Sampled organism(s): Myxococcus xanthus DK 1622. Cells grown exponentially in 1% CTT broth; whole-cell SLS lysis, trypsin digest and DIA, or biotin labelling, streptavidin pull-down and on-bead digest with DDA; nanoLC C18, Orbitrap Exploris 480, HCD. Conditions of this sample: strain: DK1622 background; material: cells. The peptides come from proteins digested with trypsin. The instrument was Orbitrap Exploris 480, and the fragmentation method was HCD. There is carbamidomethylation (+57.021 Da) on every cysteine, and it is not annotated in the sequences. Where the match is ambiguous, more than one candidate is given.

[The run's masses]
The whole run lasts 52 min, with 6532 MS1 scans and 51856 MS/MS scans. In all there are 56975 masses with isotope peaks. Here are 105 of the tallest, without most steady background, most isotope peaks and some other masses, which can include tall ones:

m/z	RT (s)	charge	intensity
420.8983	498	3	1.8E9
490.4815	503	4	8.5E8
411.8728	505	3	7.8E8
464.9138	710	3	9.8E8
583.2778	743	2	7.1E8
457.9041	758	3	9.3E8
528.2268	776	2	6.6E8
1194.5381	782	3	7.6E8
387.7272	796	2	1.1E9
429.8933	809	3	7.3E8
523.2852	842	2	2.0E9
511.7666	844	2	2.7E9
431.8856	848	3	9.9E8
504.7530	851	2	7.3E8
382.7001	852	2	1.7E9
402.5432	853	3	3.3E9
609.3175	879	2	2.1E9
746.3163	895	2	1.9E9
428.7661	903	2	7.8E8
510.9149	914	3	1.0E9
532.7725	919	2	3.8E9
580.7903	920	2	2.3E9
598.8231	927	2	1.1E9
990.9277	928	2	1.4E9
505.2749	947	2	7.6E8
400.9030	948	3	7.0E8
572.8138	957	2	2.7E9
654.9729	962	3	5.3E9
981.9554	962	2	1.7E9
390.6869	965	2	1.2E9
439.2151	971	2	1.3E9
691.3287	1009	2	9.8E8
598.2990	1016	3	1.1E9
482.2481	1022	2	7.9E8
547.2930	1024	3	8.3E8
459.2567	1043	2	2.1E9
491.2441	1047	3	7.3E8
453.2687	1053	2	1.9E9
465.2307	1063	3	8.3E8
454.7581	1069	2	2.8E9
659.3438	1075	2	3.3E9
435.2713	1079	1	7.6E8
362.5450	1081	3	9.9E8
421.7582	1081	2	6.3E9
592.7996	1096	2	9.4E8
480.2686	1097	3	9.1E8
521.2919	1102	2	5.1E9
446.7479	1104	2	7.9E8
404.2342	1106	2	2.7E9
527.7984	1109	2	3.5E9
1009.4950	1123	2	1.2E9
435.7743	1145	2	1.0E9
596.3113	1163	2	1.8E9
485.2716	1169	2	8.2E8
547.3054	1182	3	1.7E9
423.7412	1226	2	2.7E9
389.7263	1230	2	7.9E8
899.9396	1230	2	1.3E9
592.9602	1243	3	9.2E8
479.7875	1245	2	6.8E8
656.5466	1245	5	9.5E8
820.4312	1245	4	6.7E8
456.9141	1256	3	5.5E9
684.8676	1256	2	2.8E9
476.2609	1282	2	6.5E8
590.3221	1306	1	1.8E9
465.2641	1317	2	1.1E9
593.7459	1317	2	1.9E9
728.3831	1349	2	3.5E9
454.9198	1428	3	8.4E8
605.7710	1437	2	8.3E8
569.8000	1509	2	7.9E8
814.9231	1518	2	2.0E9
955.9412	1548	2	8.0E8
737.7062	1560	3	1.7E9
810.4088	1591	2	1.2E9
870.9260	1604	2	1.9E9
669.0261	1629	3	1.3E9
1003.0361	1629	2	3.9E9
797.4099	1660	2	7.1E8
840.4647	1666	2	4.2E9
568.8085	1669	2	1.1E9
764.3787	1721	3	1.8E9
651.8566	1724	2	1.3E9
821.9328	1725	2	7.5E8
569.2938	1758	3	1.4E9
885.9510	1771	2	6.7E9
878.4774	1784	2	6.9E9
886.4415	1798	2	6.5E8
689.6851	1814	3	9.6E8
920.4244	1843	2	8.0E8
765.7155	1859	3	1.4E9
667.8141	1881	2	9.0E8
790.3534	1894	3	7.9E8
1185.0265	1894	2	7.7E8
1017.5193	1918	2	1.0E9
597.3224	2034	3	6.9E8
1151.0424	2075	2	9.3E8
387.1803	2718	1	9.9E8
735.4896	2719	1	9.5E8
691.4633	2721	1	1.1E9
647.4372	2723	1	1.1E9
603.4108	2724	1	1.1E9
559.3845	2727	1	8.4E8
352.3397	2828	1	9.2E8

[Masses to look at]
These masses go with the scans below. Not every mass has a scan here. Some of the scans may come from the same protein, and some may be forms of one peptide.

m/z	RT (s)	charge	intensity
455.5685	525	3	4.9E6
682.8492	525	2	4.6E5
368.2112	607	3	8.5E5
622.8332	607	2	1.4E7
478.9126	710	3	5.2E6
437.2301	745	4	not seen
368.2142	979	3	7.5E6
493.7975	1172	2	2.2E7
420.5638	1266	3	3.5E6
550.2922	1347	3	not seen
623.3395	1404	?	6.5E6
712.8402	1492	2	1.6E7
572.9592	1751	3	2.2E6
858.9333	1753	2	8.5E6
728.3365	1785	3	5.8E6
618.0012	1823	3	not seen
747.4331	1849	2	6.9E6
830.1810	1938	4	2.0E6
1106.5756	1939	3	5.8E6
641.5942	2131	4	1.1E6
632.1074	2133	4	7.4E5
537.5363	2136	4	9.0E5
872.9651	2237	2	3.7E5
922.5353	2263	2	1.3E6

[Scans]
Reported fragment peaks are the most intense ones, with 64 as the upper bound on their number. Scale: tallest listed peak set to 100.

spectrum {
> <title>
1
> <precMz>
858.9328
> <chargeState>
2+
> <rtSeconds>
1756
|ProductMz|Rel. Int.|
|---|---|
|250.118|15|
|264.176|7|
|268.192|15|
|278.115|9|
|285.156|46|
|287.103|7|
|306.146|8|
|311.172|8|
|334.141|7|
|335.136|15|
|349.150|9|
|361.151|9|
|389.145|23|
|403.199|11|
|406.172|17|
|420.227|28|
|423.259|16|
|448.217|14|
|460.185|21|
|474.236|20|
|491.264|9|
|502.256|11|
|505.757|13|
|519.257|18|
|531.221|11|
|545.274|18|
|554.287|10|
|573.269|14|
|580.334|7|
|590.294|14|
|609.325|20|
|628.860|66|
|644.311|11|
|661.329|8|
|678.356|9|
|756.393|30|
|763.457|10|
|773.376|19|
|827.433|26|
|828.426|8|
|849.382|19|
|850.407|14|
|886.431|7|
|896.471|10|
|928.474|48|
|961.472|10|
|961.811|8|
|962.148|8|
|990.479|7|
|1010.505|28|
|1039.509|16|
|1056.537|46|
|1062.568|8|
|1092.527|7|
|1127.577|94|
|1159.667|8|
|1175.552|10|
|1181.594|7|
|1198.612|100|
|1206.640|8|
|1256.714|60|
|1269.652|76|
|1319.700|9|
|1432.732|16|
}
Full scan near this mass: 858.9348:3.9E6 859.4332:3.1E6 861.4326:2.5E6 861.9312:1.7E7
Best candidate: LGNYAAAQTAFGEYLK (prob. 99%)
Labelled peaks:
250.118	internal-NY-CO
278.115	internal-NY
285.156	b3
306.146	internal-YAA
334.141	internal-FGE
335.136	internal-GNY
349.150	internal-NYA
406.172	internal-GNYA
420.227	a4
423.259	y3
448.217	b4
491.264	a5
519.257	b5
573.269	b6-NH3
590.294	b6
609.325	y5
644.311	b7-NH3
661.329	b7
756.393	y6
827.433	y7
928.474	y8
961.472	b10
1039.509	y9-NH3
1056.537	y9
1127.577	y10
1181.594	y11-NH3
1198.612	y11
1269.652	y12
1432.732	y13

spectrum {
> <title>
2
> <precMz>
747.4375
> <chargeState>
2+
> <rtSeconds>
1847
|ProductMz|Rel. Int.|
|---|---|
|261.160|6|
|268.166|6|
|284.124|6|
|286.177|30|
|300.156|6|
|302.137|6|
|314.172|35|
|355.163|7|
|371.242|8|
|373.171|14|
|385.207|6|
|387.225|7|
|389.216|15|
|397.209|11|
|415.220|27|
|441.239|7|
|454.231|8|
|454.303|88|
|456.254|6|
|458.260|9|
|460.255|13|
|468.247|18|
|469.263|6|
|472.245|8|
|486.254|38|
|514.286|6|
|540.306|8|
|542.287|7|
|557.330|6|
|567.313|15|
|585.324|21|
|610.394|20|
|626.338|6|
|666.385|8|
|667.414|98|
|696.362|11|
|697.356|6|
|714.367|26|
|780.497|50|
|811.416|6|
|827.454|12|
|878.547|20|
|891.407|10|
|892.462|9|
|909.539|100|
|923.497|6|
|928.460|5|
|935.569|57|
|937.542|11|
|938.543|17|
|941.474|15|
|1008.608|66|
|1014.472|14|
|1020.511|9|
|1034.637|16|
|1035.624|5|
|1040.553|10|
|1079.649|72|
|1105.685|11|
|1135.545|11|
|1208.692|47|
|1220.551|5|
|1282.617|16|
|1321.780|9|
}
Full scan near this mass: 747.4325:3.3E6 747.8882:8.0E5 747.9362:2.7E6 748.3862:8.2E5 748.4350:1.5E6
Best candidate: TALEAVEIGGVPIPK (prob. 90%)
Labelled peaks:
268.166	b3-H2O
286.177	b3
300.156	internal-EAV
314.172	internal-ALE
385.207	internal-ALEA
387.225	a4
397.209	b4-H2O
415.220	b4
454.303	y4
458.260	a5
468.247	b5-H2O
486.254	b5
557.330	a6
567.313	b6-H2O
585.324	b6
610.394	y6
667.414	y7
696.362	b7-H2O
714.367	b7
780.497	y8
827.454	b8
909.539	y9
1008.608	y10
1040.553	b11
1079.649	y11
1208.692	y12
1321.780	y13
Further peaks fit a co-eluting peptide: FLQAVGPTPLVPVR, 2+, precursor 747.45. Ions: b2 261.160, y3 371.242, b3 389.216, b4 460.255, y8 878.547, y9 935.569, y10 1034.637

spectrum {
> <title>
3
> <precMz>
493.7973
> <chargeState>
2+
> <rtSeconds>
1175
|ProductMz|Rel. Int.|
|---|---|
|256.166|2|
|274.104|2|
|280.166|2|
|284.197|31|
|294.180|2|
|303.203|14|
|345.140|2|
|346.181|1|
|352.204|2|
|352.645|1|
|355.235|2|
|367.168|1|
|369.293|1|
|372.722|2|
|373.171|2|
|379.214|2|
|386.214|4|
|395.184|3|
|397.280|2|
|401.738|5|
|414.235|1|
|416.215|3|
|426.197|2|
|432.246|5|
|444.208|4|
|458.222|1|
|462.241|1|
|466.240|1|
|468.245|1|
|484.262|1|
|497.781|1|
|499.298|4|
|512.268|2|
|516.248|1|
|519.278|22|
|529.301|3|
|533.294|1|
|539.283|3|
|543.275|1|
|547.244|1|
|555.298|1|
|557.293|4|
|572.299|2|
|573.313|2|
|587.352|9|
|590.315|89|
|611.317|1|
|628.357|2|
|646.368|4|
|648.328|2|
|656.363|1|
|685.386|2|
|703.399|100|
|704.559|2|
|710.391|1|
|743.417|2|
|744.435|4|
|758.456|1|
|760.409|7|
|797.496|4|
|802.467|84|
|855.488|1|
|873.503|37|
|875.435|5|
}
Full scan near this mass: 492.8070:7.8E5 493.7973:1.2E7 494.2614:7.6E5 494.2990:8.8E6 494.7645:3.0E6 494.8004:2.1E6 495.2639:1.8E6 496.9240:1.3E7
Best candidate: LAVLASEGVK (prob. 99%)
Labelled peaks:
274.104	internal-SEG
284.197	b3
303.203	y3
345.140	internal-ASEG
352.204	y7 2+
355.235	internal-AVLA
373.171	internal-SEGV
397.280	b4
401.738	y8 2+
414.235	y4-H2O
432.246	y4
519.278	y5
572.299	y6-H2O
590.315	y6
685.386	y7-H2O
703.399	y7
802.467	y8
855.488	y9-H2O
873.503	y9

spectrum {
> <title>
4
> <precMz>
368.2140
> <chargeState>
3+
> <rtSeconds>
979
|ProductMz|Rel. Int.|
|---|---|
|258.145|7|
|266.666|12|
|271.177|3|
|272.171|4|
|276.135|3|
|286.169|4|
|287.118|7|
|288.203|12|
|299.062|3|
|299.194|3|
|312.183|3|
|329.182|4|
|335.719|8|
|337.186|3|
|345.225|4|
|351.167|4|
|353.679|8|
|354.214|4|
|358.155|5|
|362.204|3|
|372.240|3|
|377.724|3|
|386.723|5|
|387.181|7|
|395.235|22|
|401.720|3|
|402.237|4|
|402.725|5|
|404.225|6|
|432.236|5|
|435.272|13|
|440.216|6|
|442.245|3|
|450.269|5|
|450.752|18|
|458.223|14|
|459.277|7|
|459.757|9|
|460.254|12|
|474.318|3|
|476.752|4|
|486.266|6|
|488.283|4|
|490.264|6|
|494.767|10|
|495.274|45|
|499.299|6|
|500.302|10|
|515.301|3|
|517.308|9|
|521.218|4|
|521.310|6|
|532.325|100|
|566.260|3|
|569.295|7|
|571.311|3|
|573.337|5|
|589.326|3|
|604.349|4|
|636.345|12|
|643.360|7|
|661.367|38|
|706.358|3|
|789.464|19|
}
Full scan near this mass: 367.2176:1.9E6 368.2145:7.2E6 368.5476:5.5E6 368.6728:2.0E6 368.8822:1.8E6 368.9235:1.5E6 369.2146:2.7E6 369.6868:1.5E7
Best candidate: LAEKEPFIR (prob. 99%)
Labelled peaks:
258.145	internal-EK
266.666	y4 2+
271.177	y2-NH3
288.203	y2
329.182	internal-AEK
386.723	y6-NH3 2+
395.235	y6 2+
435.272	y3
450.752	y7-H2O 2+
458.223	internal-AEKE
459.757	y7 2+
486.266	y8-H2O 2+
495.274	y8 2+
515.301	y4-NH3
532.325	y4
571.311	b5
643.360	y5-H2O
661.367	y5
789.464	y6

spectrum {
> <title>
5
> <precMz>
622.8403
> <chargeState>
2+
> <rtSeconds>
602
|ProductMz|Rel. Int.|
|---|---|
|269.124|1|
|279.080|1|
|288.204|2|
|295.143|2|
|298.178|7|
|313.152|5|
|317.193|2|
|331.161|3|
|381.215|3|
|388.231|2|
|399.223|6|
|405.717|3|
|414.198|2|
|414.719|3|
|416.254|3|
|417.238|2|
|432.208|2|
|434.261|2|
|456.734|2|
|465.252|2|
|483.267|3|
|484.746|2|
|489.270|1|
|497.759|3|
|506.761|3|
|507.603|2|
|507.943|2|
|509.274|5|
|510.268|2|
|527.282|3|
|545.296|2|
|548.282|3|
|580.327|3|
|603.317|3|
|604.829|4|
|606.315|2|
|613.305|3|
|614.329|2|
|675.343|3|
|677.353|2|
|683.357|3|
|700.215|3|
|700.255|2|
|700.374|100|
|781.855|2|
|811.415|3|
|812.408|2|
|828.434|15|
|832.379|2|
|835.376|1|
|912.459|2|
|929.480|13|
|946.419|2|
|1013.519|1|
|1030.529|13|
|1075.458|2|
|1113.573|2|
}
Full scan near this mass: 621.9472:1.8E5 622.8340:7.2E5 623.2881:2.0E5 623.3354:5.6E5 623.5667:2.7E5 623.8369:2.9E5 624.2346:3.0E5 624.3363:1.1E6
Best candidate: LTTTQPNTAAAR (prob. 90%)
Labelled peaks:
295.143	internal-PNT-H2O
298.178	b3-H2O
313.152	internal-PNT
317.193	y3
331.161	internal-TTQ
388.231	y4
399.223	b4-H2O
405.717	y8-H2O 2+
414.719	y8 2+
417.238	b4
432.208	internal-TTTQ
456.734	y9-NH3 2+
506.761	y10-H2O 2+
527.282	b5-H2O
545.296	b5
603.317	y6
700.374	y7
811.415	y8-NH3
828.434	y8
912.459	y9-NH3
929.480	y9
1030.529	y10
1113.573	y11-H2O

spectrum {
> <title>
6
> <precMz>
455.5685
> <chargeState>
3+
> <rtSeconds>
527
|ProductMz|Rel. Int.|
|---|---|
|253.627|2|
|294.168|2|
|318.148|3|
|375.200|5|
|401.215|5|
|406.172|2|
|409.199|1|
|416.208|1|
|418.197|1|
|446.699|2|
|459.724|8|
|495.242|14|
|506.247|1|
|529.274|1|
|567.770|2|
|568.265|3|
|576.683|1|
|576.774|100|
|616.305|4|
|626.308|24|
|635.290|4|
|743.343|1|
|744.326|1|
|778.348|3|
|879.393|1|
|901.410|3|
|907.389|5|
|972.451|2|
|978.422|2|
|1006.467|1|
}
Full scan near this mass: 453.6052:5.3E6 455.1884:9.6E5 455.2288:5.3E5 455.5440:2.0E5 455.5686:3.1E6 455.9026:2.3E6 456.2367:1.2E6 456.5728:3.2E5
Best candidate: IVYASANRDEAR (prob. 99%)
Labelled peaks:
375.200	y3
416.208	y7 2+
459.724	y8 2+
495.242	y9 2+
567.770	y10-H2O 2+
568.265	y10-NH3 2+
576.774	y10 2+
626.308	y11 2+
743.343	y6-NH3
901.410	y8-NH3
972.451	y9-NH3
Further peaks fit a co-eluting peptide: RHPDELSQPER, 3+, precursor 455.23. Ions: b2 294.168, y3 401.215, b4 506.247, y4 529.274, y5 616.305, b5 635.290

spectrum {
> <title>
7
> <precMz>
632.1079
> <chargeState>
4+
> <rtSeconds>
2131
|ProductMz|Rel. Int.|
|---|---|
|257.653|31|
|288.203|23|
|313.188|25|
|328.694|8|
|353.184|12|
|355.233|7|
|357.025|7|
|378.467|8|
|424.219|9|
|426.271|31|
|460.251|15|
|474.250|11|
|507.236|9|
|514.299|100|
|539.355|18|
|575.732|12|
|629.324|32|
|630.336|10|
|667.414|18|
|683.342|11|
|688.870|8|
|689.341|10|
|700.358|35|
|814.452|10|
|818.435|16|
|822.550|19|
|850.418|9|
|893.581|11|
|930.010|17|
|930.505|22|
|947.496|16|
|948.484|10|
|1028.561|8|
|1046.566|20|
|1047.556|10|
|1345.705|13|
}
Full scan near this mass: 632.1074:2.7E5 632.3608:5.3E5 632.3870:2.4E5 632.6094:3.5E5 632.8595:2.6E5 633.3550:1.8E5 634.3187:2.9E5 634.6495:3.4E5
Best candidate: ALQLLQPLGQVHTVDVLADPEIR (prob. 90%)
Labelled peaks:
257.653	y4 2+
288.203	y2
313.188	b3
355.233	internal-LQL
426.271	b4
514.299	y4
539.355	b5
629.324	y5
667.414	b6
683.342	y6-NH3
700.358	y6
930.010	y17 2+
930.505	y17 2+ 13C

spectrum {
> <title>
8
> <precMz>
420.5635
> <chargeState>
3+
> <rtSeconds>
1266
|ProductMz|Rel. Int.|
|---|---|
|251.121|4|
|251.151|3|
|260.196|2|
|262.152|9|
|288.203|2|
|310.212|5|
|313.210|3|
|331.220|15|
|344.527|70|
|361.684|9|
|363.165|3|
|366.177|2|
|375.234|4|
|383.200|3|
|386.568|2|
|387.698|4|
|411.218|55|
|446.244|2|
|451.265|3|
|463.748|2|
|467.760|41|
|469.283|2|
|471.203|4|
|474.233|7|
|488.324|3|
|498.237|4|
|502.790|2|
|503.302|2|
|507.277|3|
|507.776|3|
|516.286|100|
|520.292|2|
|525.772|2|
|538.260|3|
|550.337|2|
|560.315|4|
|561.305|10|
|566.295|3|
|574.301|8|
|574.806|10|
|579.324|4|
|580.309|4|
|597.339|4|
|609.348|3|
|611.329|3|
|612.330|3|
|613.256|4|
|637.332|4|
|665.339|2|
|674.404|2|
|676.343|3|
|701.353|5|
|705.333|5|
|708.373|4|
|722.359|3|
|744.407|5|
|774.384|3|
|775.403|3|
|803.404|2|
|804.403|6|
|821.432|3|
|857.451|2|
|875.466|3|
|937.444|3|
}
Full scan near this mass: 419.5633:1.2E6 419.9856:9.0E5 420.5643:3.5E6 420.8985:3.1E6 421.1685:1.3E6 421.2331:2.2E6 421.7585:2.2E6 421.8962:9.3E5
Best candidate: EVPIVFEDRR (prob. 99%)
Labelled peaks:
310.212	internal-VPI
313.210	y2-H2O
331.220	y2
344.527	y8 3+
361.684	y5 2+
411.218	y6 2+
446.244	y3
467.760	y7 2+
507.277	y8-H2O 2+
507.776	y8-NH3 2+
516.286	y8 2+
701.353	internal-PIVFED
705.333	y5-NH3
722.359	y5
804.403	y6-NH3
821.432	y6

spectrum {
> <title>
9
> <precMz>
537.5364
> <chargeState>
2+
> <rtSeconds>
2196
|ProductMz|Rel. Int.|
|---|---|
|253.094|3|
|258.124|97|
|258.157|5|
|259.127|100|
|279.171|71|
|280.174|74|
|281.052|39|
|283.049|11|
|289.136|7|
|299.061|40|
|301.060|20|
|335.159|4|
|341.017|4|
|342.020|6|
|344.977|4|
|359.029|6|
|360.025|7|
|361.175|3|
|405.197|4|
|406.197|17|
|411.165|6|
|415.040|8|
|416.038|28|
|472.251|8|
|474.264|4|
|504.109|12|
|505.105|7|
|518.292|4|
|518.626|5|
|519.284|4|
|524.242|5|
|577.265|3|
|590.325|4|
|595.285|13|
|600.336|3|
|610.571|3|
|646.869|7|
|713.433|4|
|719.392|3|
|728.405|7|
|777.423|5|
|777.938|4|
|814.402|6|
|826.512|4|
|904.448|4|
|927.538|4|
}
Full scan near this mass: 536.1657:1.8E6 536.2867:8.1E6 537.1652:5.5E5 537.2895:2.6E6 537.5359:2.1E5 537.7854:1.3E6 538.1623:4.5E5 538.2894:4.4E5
Best candidate: unidentified
A peptide near this m/z would explain some peaks: SHADLAPYIDHTLLKPEAR, 4+, precursor 537.54. Ions: b4 411.165, y4 472.251, b6 595.285, y6 713.433, y7 826.512

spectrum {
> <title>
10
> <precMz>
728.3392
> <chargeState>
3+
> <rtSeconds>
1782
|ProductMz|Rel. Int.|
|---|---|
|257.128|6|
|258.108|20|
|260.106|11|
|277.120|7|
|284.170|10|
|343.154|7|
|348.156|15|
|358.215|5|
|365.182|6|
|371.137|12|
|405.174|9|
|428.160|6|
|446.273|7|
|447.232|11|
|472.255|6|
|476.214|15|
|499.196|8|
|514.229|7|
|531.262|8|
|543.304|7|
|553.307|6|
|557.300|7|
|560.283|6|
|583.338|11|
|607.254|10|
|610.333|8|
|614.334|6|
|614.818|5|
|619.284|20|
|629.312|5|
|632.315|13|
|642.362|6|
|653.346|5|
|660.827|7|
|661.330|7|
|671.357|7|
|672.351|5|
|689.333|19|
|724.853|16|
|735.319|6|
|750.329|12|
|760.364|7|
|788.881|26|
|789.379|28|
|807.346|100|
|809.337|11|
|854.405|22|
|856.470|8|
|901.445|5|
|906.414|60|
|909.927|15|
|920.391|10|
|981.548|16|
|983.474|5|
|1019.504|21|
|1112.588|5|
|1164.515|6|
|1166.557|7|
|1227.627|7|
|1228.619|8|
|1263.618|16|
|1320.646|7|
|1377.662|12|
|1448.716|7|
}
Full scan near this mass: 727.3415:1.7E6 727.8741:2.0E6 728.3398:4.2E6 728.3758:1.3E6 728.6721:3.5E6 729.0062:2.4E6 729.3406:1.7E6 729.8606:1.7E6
Best candidate: AFEQMGAAGGPFLVGMGDYHK (prob. 99%)
Labelled peaks:
258.108	internal-EQ
260.106	internal-QM
277.120	internal-FE
284.170	y2
348.156	b3
358.215	internal-PFL
405.174	internal-FEQ
447.232	y3
476.214	b4
607.254	b5
619.284	y5
632.315	y11 2+
660.827	y12 2+
661.330	y12 2+ 13C
689.333	y13 2+
724.853	y14 2+
735.319	b7
750.329	y6
760.364	y15 2+
788.881	y16 2+
789.379	y16 2+ 13C
807.346	y7
854.405	y17 2+
906.414	y8
909.927	y18-NH3 2+
920.391	b10
1019.504	y9
1164.515	b12
1166.557	y10
1263.618	y11
1320.646	y12
1377.662	y13
1448.716	y14

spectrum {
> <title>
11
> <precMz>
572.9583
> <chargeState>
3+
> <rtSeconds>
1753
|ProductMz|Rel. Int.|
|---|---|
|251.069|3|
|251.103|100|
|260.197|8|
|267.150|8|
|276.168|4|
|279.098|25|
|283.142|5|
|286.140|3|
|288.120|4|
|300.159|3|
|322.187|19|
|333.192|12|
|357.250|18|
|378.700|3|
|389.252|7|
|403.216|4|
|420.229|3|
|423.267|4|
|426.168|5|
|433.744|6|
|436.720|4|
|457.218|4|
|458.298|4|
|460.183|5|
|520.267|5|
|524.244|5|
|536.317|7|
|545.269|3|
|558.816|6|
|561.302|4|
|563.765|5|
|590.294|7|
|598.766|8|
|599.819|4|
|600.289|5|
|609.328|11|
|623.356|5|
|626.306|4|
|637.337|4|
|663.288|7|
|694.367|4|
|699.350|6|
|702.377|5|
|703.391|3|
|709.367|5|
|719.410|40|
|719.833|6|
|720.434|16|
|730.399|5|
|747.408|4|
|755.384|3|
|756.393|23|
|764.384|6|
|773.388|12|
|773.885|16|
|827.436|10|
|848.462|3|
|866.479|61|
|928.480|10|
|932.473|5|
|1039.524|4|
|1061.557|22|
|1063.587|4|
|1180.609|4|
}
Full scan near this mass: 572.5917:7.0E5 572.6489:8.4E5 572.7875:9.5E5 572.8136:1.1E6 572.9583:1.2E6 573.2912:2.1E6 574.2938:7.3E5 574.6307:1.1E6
The same neutral mass as scan 1, at another charge and at about the same time. The peaks in common include scan 1's b6, y3, y5, y6, y7 and y8.
Best candidate: LGNYAAAQTAFGEYLK (prob. 99%)
Labelled peaks:
260.197	y2
267.150	b3-H2O
378.700	y6 2+
423.267	y3
520.267	y9-NH3 2+
590.294	b6
599.819	y11 2+
609.328	y5
756.393	y6
773.885	y14 2+
827.436	y7
928.480	y8
1039.524	y9-NH3
1180.609	y11-H2O
Further peaks fit a co-eluting peptide: DYFFNTPLK, 2+, precursor 572.79. Ions: b2 279.098, y3 357.250, b3 426.168, y4 458.298, y6 719.410, y7 866.479

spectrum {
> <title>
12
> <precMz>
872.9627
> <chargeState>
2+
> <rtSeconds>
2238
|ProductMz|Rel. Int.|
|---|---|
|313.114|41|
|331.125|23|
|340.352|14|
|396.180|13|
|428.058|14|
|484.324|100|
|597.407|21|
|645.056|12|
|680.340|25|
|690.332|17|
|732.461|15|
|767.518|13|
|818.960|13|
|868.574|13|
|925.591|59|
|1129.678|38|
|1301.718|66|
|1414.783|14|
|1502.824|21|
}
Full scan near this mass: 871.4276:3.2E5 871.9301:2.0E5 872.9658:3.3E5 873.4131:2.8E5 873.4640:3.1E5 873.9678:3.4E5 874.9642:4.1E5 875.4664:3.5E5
Best candidate: DQSLGDGFGTGLIPLVR (prob. 99%)
Labelled peaks:
313.114	b3-H2O
331.125	b3
484.324	y4
597.407	y5
767.518	y7
868.574	y8
925.591	y9
1129.678	y11
1301.718	y13
1414.783	y14

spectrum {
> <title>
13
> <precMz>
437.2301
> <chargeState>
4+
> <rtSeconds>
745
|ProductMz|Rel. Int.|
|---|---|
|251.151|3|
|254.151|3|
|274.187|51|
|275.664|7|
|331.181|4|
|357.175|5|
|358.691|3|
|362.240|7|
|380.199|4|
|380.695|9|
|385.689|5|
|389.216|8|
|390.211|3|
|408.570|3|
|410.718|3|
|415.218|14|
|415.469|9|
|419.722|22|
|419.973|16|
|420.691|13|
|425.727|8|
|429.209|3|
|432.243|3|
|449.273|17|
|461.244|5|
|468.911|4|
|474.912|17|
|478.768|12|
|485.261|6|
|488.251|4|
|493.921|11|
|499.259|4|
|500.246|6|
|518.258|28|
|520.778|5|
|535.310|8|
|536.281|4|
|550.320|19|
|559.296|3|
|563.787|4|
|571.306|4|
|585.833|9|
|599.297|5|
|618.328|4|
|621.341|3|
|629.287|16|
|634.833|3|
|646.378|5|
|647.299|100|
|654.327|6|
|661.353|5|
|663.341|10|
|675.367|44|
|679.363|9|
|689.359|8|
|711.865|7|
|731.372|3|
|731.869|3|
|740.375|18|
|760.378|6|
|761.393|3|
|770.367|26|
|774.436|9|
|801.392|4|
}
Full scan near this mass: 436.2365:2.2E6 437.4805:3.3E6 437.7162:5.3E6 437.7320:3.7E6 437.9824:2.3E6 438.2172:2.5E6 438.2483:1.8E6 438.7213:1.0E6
Best candidate: LHPQAQVEVEVM[Oxidation]PPR (prob. 60%) / another sequence or form (prob. 40%)
Labelled peaks:
251.151	b2
536.281	y9 2+
675.367	b6
774.436	b7
Further peaks fit a co-eluting peptide: NLEEDVR, 2+, precursor 437.72. Ions: y2 274.187, b3 357.175, y3 389.216, y4 518.258, y5 647.299

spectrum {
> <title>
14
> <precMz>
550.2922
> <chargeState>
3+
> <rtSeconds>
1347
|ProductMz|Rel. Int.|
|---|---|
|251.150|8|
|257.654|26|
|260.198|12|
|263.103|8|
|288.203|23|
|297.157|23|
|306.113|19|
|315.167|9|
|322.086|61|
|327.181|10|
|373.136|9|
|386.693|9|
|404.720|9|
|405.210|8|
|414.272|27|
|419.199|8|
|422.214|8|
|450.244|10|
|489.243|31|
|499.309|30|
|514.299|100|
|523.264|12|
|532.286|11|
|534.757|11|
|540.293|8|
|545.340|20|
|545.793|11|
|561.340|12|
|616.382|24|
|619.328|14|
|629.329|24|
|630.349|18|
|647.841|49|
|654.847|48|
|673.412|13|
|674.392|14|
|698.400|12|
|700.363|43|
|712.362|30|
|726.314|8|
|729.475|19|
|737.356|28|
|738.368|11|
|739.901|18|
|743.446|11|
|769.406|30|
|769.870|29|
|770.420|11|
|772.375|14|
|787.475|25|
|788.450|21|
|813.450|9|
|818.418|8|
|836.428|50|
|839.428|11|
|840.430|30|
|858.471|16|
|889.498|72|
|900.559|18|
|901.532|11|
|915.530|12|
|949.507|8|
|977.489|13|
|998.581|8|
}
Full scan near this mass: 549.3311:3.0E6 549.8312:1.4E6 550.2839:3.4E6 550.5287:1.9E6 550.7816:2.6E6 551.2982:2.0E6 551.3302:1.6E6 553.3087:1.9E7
Compared with scan 7, the neutral mass is about 876.55 Da lighter. The peaks in common include that scan's y2, y4, y4 2+, y5 and y6.
Best candidate: GQVHTVDVLADPEIR (prob. 99%)
Labelled peaks:
257.654	y4 2+
288.203	y2
315.167	y5 2+
422.214	b4
514.299	y4
523.264	b5
629.329	y5
700.363	y6
737.356	b7
813.450	y7
818.418	b8-H2O
836.428	b8
949.507	b9

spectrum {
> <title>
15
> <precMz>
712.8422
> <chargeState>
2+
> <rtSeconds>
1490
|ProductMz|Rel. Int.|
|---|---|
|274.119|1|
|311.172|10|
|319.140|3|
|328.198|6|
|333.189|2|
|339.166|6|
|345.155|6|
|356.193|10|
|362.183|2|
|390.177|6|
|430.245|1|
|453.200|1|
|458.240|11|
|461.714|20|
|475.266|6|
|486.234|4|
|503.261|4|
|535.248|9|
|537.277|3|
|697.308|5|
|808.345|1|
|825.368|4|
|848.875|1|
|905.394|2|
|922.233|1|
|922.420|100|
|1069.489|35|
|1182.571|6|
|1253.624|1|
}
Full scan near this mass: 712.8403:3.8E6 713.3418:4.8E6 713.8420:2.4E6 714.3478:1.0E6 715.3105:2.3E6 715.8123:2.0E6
Best candidate: GNALFPQCGFSAR (prob. 99%)
Labelled peaks:
328.198	a4
333.189	y3
339.166	b4-NH3
356.193	b4
453.200	y8-NH3 2+
461.714	y8 2+
475.266	a5
486.234	b5-NH3
503.261	b5
535.248	y9 2+
537.277	y5
697.308	y6
808.345	y7-NH3
825.368	y7
905.394	y8-NH3
922.420	y8
1069.489	y9
1182.571	y10

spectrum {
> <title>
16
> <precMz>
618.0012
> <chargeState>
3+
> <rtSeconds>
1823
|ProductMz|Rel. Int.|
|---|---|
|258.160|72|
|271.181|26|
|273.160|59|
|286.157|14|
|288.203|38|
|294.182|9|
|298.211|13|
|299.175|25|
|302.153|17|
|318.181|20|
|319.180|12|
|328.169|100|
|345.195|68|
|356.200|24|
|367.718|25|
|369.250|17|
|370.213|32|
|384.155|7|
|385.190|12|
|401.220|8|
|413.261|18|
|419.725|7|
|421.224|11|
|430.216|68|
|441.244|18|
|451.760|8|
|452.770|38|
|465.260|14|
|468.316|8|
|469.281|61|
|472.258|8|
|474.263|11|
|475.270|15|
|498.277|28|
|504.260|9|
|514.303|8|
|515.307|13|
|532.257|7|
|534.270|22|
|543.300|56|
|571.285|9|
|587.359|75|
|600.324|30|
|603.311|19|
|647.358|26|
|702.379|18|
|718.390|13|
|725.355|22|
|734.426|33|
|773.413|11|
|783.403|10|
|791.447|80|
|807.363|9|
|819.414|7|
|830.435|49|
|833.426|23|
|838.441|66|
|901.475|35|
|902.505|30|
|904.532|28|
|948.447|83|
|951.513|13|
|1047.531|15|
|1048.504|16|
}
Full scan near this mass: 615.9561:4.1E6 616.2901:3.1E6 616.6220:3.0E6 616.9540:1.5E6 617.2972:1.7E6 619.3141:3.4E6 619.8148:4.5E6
Best candidate: ALRDDPGLIAGAVEEAVR (prob. 99%)
Labelled peaks:
302.153	y5 2+
419.725	b8 2+
474.263	y4
571.285	b5
603.311	y5
702.379	y6
725.355	b7
773.413	y7
830.435	y8
838.441	b8
901.475	y9
951.513	b9

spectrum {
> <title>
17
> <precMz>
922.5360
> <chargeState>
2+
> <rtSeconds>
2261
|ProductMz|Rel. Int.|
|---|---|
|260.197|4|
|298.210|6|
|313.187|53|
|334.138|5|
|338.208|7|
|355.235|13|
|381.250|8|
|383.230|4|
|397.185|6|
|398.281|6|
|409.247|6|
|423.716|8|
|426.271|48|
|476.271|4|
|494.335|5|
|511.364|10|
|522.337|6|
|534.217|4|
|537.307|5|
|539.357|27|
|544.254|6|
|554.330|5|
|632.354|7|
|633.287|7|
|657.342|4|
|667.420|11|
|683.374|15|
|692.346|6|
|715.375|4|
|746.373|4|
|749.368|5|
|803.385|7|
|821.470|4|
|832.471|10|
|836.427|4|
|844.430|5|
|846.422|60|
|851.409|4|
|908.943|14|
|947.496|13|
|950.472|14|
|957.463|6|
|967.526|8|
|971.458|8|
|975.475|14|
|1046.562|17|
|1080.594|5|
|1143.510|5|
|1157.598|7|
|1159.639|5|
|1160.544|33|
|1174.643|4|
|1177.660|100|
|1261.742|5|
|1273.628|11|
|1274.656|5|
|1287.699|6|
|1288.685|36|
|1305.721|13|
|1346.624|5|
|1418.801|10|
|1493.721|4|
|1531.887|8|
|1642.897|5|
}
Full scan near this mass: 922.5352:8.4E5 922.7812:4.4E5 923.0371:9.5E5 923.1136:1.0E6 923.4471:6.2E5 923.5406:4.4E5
Compared with scan 7, this peptide measures about 681.35 Da lighter. The peaks in common include scan 7's b3, b4, b5 and b6.
Best candidate: ALQLLQPLGQVHTVDVL (prob. 90%)
Labelled peaks:
313.187	b3
355.235	internal-LQL
409.247	b4-NH3
426.271	b4
511.364	a5
539.357	b5
632.354	internal-PLGQVH
667.420	b6
683.374	y6
821.470	y15-H2O 2+
967.526	y9
1159.639	y11-H2O
1177.660	y11
1287.699	y12-H2O
1288.685	y12-NH3
1305.721	y12
1418.801	y13
1531.887	y14

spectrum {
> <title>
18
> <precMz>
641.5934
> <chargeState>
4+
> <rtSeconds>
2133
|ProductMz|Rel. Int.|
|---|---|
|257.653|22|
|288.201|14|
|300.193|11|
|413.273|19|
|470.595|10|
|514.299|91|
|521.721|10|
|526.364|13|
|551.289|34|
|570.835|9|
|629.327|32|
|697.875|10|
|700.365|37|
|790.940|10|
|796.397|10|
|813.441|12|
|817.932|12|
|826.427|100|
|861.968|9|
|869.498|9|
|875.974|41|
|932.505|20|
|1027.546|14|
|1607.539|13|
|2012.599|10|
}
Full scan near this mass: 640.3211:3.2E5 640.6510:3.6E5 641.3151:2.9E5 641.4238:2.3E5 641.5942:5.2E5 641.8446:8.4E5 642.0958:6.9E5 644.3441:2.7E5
Best candidate: ALQLLQPLGQVHTVDVLADPEIR with a calcium ion in place of two protons (+37.947 Da); the site is not settled (prob. 40%) / another sequence or form (prob. 60%)
Labelled peaks:
257.653	y4 2+
288.201	y2
514.299	y4
629.327	y5
700.365	y6
813.441	y7
826.427	b15 2+
932.505	b17 2+

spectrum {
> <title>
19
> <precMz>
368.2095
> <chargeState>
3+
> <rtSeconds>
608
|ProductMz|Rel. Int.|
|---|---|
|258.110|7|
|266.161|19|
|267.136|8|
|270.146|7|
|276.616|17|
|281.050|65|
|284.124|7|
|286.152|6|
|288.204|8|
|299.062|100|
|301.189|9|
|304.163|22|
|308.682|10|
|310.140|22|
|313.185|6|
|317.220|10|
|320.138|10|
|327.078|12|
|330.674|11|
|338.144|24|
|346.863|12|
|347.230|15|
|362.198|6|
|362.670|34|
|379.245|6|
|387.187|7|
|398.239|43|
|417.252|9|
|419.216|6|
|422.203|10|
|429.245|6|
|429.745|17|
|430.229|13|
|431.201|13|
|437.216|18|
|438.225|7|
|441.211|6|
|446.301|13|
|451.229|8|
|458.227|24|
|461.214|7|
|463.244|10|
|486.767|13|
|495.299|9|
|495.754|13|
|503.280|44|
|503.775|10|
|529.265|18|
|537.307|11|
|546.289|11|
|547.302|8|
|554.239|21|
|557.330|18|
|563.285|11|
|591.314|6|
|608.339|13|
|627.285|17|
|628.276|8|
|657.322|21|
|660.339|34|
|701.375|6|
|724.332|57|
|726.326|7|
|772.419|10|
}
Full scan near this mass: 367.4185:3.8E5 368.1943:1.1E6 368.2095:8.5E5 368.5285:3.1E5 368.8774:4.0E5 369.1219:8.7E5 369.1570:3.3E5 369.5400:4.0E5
Best candidate: KEEAAQVLSK (prob. 55%) / another sequence or form (prob. 45%)
Labelled peaks:
347.230	y3
387.187	b3
430.229	a4
446.301	y4
458.227	b4
529.265	b5
557.330	y5-NH3
657.322	b6
Further peaks fit a co-eluting peptide: KVPPDAPPPGK, 3+, precursor 368.21. Ions: y3 301.189, y4 398.239, b5 537.307, b6 608.339

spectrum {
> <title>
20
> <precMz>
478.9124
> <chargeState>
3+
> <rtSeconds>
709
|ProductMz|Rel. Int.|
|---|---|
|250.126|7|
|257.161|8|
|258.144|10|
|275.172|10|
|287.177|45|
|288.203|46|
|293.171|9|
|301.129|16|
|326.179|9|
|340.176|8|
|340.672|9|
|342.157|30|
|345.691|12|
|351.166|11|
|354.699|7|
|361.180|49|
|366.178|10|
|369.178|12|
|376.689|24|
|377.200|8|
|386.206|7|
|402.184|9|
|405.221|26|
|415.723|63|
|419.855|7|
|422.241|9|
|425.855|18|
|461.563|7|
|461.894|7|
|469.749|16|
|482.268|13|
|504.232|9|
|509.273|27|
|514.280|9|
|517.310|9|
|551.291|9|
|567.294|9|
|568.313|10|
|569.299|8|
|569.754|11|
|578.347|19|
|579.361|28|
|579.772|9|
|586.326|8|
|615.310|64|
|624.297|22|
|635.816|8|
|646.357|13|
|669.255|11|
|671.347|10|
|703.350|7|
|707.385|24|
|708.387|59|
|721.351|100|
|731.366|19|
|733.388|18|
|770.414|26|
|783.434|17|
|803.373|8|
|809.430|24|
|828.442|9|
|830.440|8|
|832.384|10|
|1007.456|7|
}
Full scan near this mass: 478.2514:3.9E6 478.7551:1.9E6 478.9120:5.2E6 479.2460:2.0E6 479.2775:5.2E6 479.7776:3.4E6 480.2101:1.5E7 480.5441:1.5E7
Best candidate: QKELSQPDSFQK (prob. 99%)
Labelled peaks:
257.161	b2
258.144	y2-NH3
275.172	y2
361.180	y6 2+
369.178	b3-NH3
386.206	b3
422.241	y3
482.268	b4-NH3
509.273	y4
568.313	b5-H2O
569.299	b5-NH3
586.326	b5
624.297	y5
635.816	b11-H2O 2+
703.350	y6-H2O
721.351	y6
832.384	y7-NH3

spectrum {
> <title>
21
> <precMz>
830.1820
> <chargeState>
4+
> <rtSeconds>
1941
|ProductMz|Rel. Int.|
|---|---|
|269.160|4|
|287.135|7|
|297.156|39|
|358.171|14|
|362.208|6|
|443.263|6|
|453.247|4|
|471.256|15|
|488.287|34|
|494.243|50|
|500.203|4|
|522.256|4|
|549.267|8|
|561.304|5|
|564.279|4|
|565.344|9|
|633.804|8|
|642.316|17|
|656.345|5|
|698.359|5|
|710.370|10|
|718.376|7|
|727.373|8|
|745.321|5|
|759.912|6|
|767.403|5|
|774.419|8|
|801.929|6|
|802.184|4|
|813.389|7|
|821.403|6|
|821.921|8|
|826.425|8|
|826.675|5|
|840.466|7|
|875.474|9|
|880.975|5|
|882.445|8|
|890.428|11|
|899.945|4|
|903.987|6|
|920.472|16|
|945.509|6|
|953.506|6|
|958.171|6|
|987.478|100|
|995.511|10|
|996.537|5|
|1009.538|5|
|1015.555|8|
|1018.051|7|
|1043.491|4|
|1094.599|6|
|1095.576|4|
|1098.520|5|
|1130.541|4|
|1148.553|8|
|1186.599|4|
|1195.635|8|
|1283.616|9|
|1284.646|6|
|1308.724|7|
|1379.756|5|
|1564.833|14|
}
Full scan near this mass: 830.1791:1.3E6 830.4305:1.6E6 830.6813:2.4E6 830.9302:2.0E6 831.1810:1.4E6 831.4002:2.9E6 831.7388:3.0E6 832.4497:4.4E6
Best candidate: ASQALGQALTVLDRPVEGVEPAQPGDTEPPFK (prob. 90%)
Labelled peaks:
287.135	b3
297.156	internal-PAQ
358.171	b4
443.263	a5
453.247	b5-H2O
471.256	b5
488.287	y4
494.243	y9 2+
549.267	y10-H2O 2+
633.804	y12-NH3 2+
642.316	y12 2+
656.345	b7
718.376	y6
727.373	b8
840.466	b9
875.474	b17 2+
890.428	y8
903.987	b18 2+
987.478	y9
1009.538	b20-NH3 2+
1018.051	b20 2+
1098.520	y10-NH3
1283.616	y12

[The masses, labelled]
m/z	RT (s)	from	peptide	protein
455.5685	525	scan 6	IVYASANRDEAR	Cytochrome P450 family protein (Q1D2P8)
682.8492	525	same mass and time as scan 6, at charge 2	IVYASANRDEAR	Cytochrome P450 family protein (Q1D2P8)
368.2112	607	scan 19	KEEAAQVLSK (uncertain)	Uncharacterized protein (Q1D5X4), if the peptide is right
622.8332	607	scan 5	LTTTQPNTAAAR	Uncharacterized protein (Q1D5X4)
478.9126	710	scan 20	QKELSQPDSFQK	Uncharacterized protein (Q1D5X4)
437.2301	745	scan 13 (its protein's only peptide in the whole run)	LHPQAQVEVEVM[Oxidation]PPR (uncertain)	Uncharacterized protein (Q1D0U8), if the peptide is right (rests on one peptide)
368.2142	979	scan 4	LAEKEPFIR	Cytochrome P450 family protein (Q1D2P8)
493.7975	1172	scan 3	LAVLASEGVK	Uncharacterized protein (Q1D5X4)
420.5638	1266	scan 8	EVPIVFEDRR	Glycosyl transferase, group 2 family protein (Q1D392)
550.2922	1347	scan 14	GQVHTVDVLADPEIR	Glutaredoxin (Q1DAS0)
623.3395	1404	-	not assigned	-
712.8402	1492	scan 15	GNALFPQCGFSAR	Glutaredoxin (Q1DAS0)
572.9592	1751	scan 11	LGNYAAAQTAFGEYLK	Uncharacterized protein (Q1D5X4)
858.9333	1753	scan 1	LGNYAAAQTAFGEYLK	Uncharacterized protein (Q1D5X4)
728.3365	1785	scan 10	AFEQMGAAGGPFLVGMGDYHK	Uncharacterized protein (Q1D5X4)
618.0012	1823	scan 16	ALRDDPGLIAGAVEEAVR	Cytochrome P450 family protein (Q1D2P8)
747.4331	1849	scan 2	TALEAVEIGGVPIPK	Cytochrome P450 family protein (Q1D2P8)
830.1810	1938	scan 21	ASQALGQALTVLDRPVEGVEPAQPGDTEPPFK	Uncharacterized protein (Q1D5X4)
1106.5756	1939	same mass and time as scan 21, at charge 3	ASQALGQALTVLDRPVEGVEPAQPGDTEPPFK	Uncharacterized protein (Q1D5X4)
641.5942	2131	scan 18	ALQLLQPLGQVHTVDVLADPEIR, carrying a calcium ion in place of two protons (+37.947 Da) at an undetermined site (only a guess)	Glutaredoxin (Q1DAS0), if the peptide is right
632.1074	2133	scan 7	ALQLLQPLGQVHTVDVLADPEIR	Glutaredoxin (Q1DAS0)
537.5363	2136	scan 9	not assigned	-
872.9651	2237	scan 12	DQSLGDGFGTGLIPLVR	Response regulator (Q1DF41)
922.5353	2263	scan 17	ALQLLQPLGQVHTVDVL	Glutaredoxin (Q1DAS0)

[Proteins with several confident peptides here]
- Scans 1, 3, 5, 10, 11, 20 and 21: 6 peptides of Uncharacterized protein (MXAN_3767, Q1D5X4). These scans cover residues 12-23, 67-98, 138-153, 185-205, 225-236 and 242-251 of its 267 residues. Scan 19 may belong here too.
- Scans 2, 4, 6 and 16: 4 peptides of Cytochrome P450 family protein (MXAN_4919, Q1D2P8). These scans cover residues 120-128, 277-294, 305-319 and 325-336 of its 421 residues.
- Scans 7, 14, 15 and 17: 4 peptides of Glutaredoxin (MXAN_2024, Q1DAS0). These scans cover residues 24-59 of its 106 residues. Scan 18 may belong here too.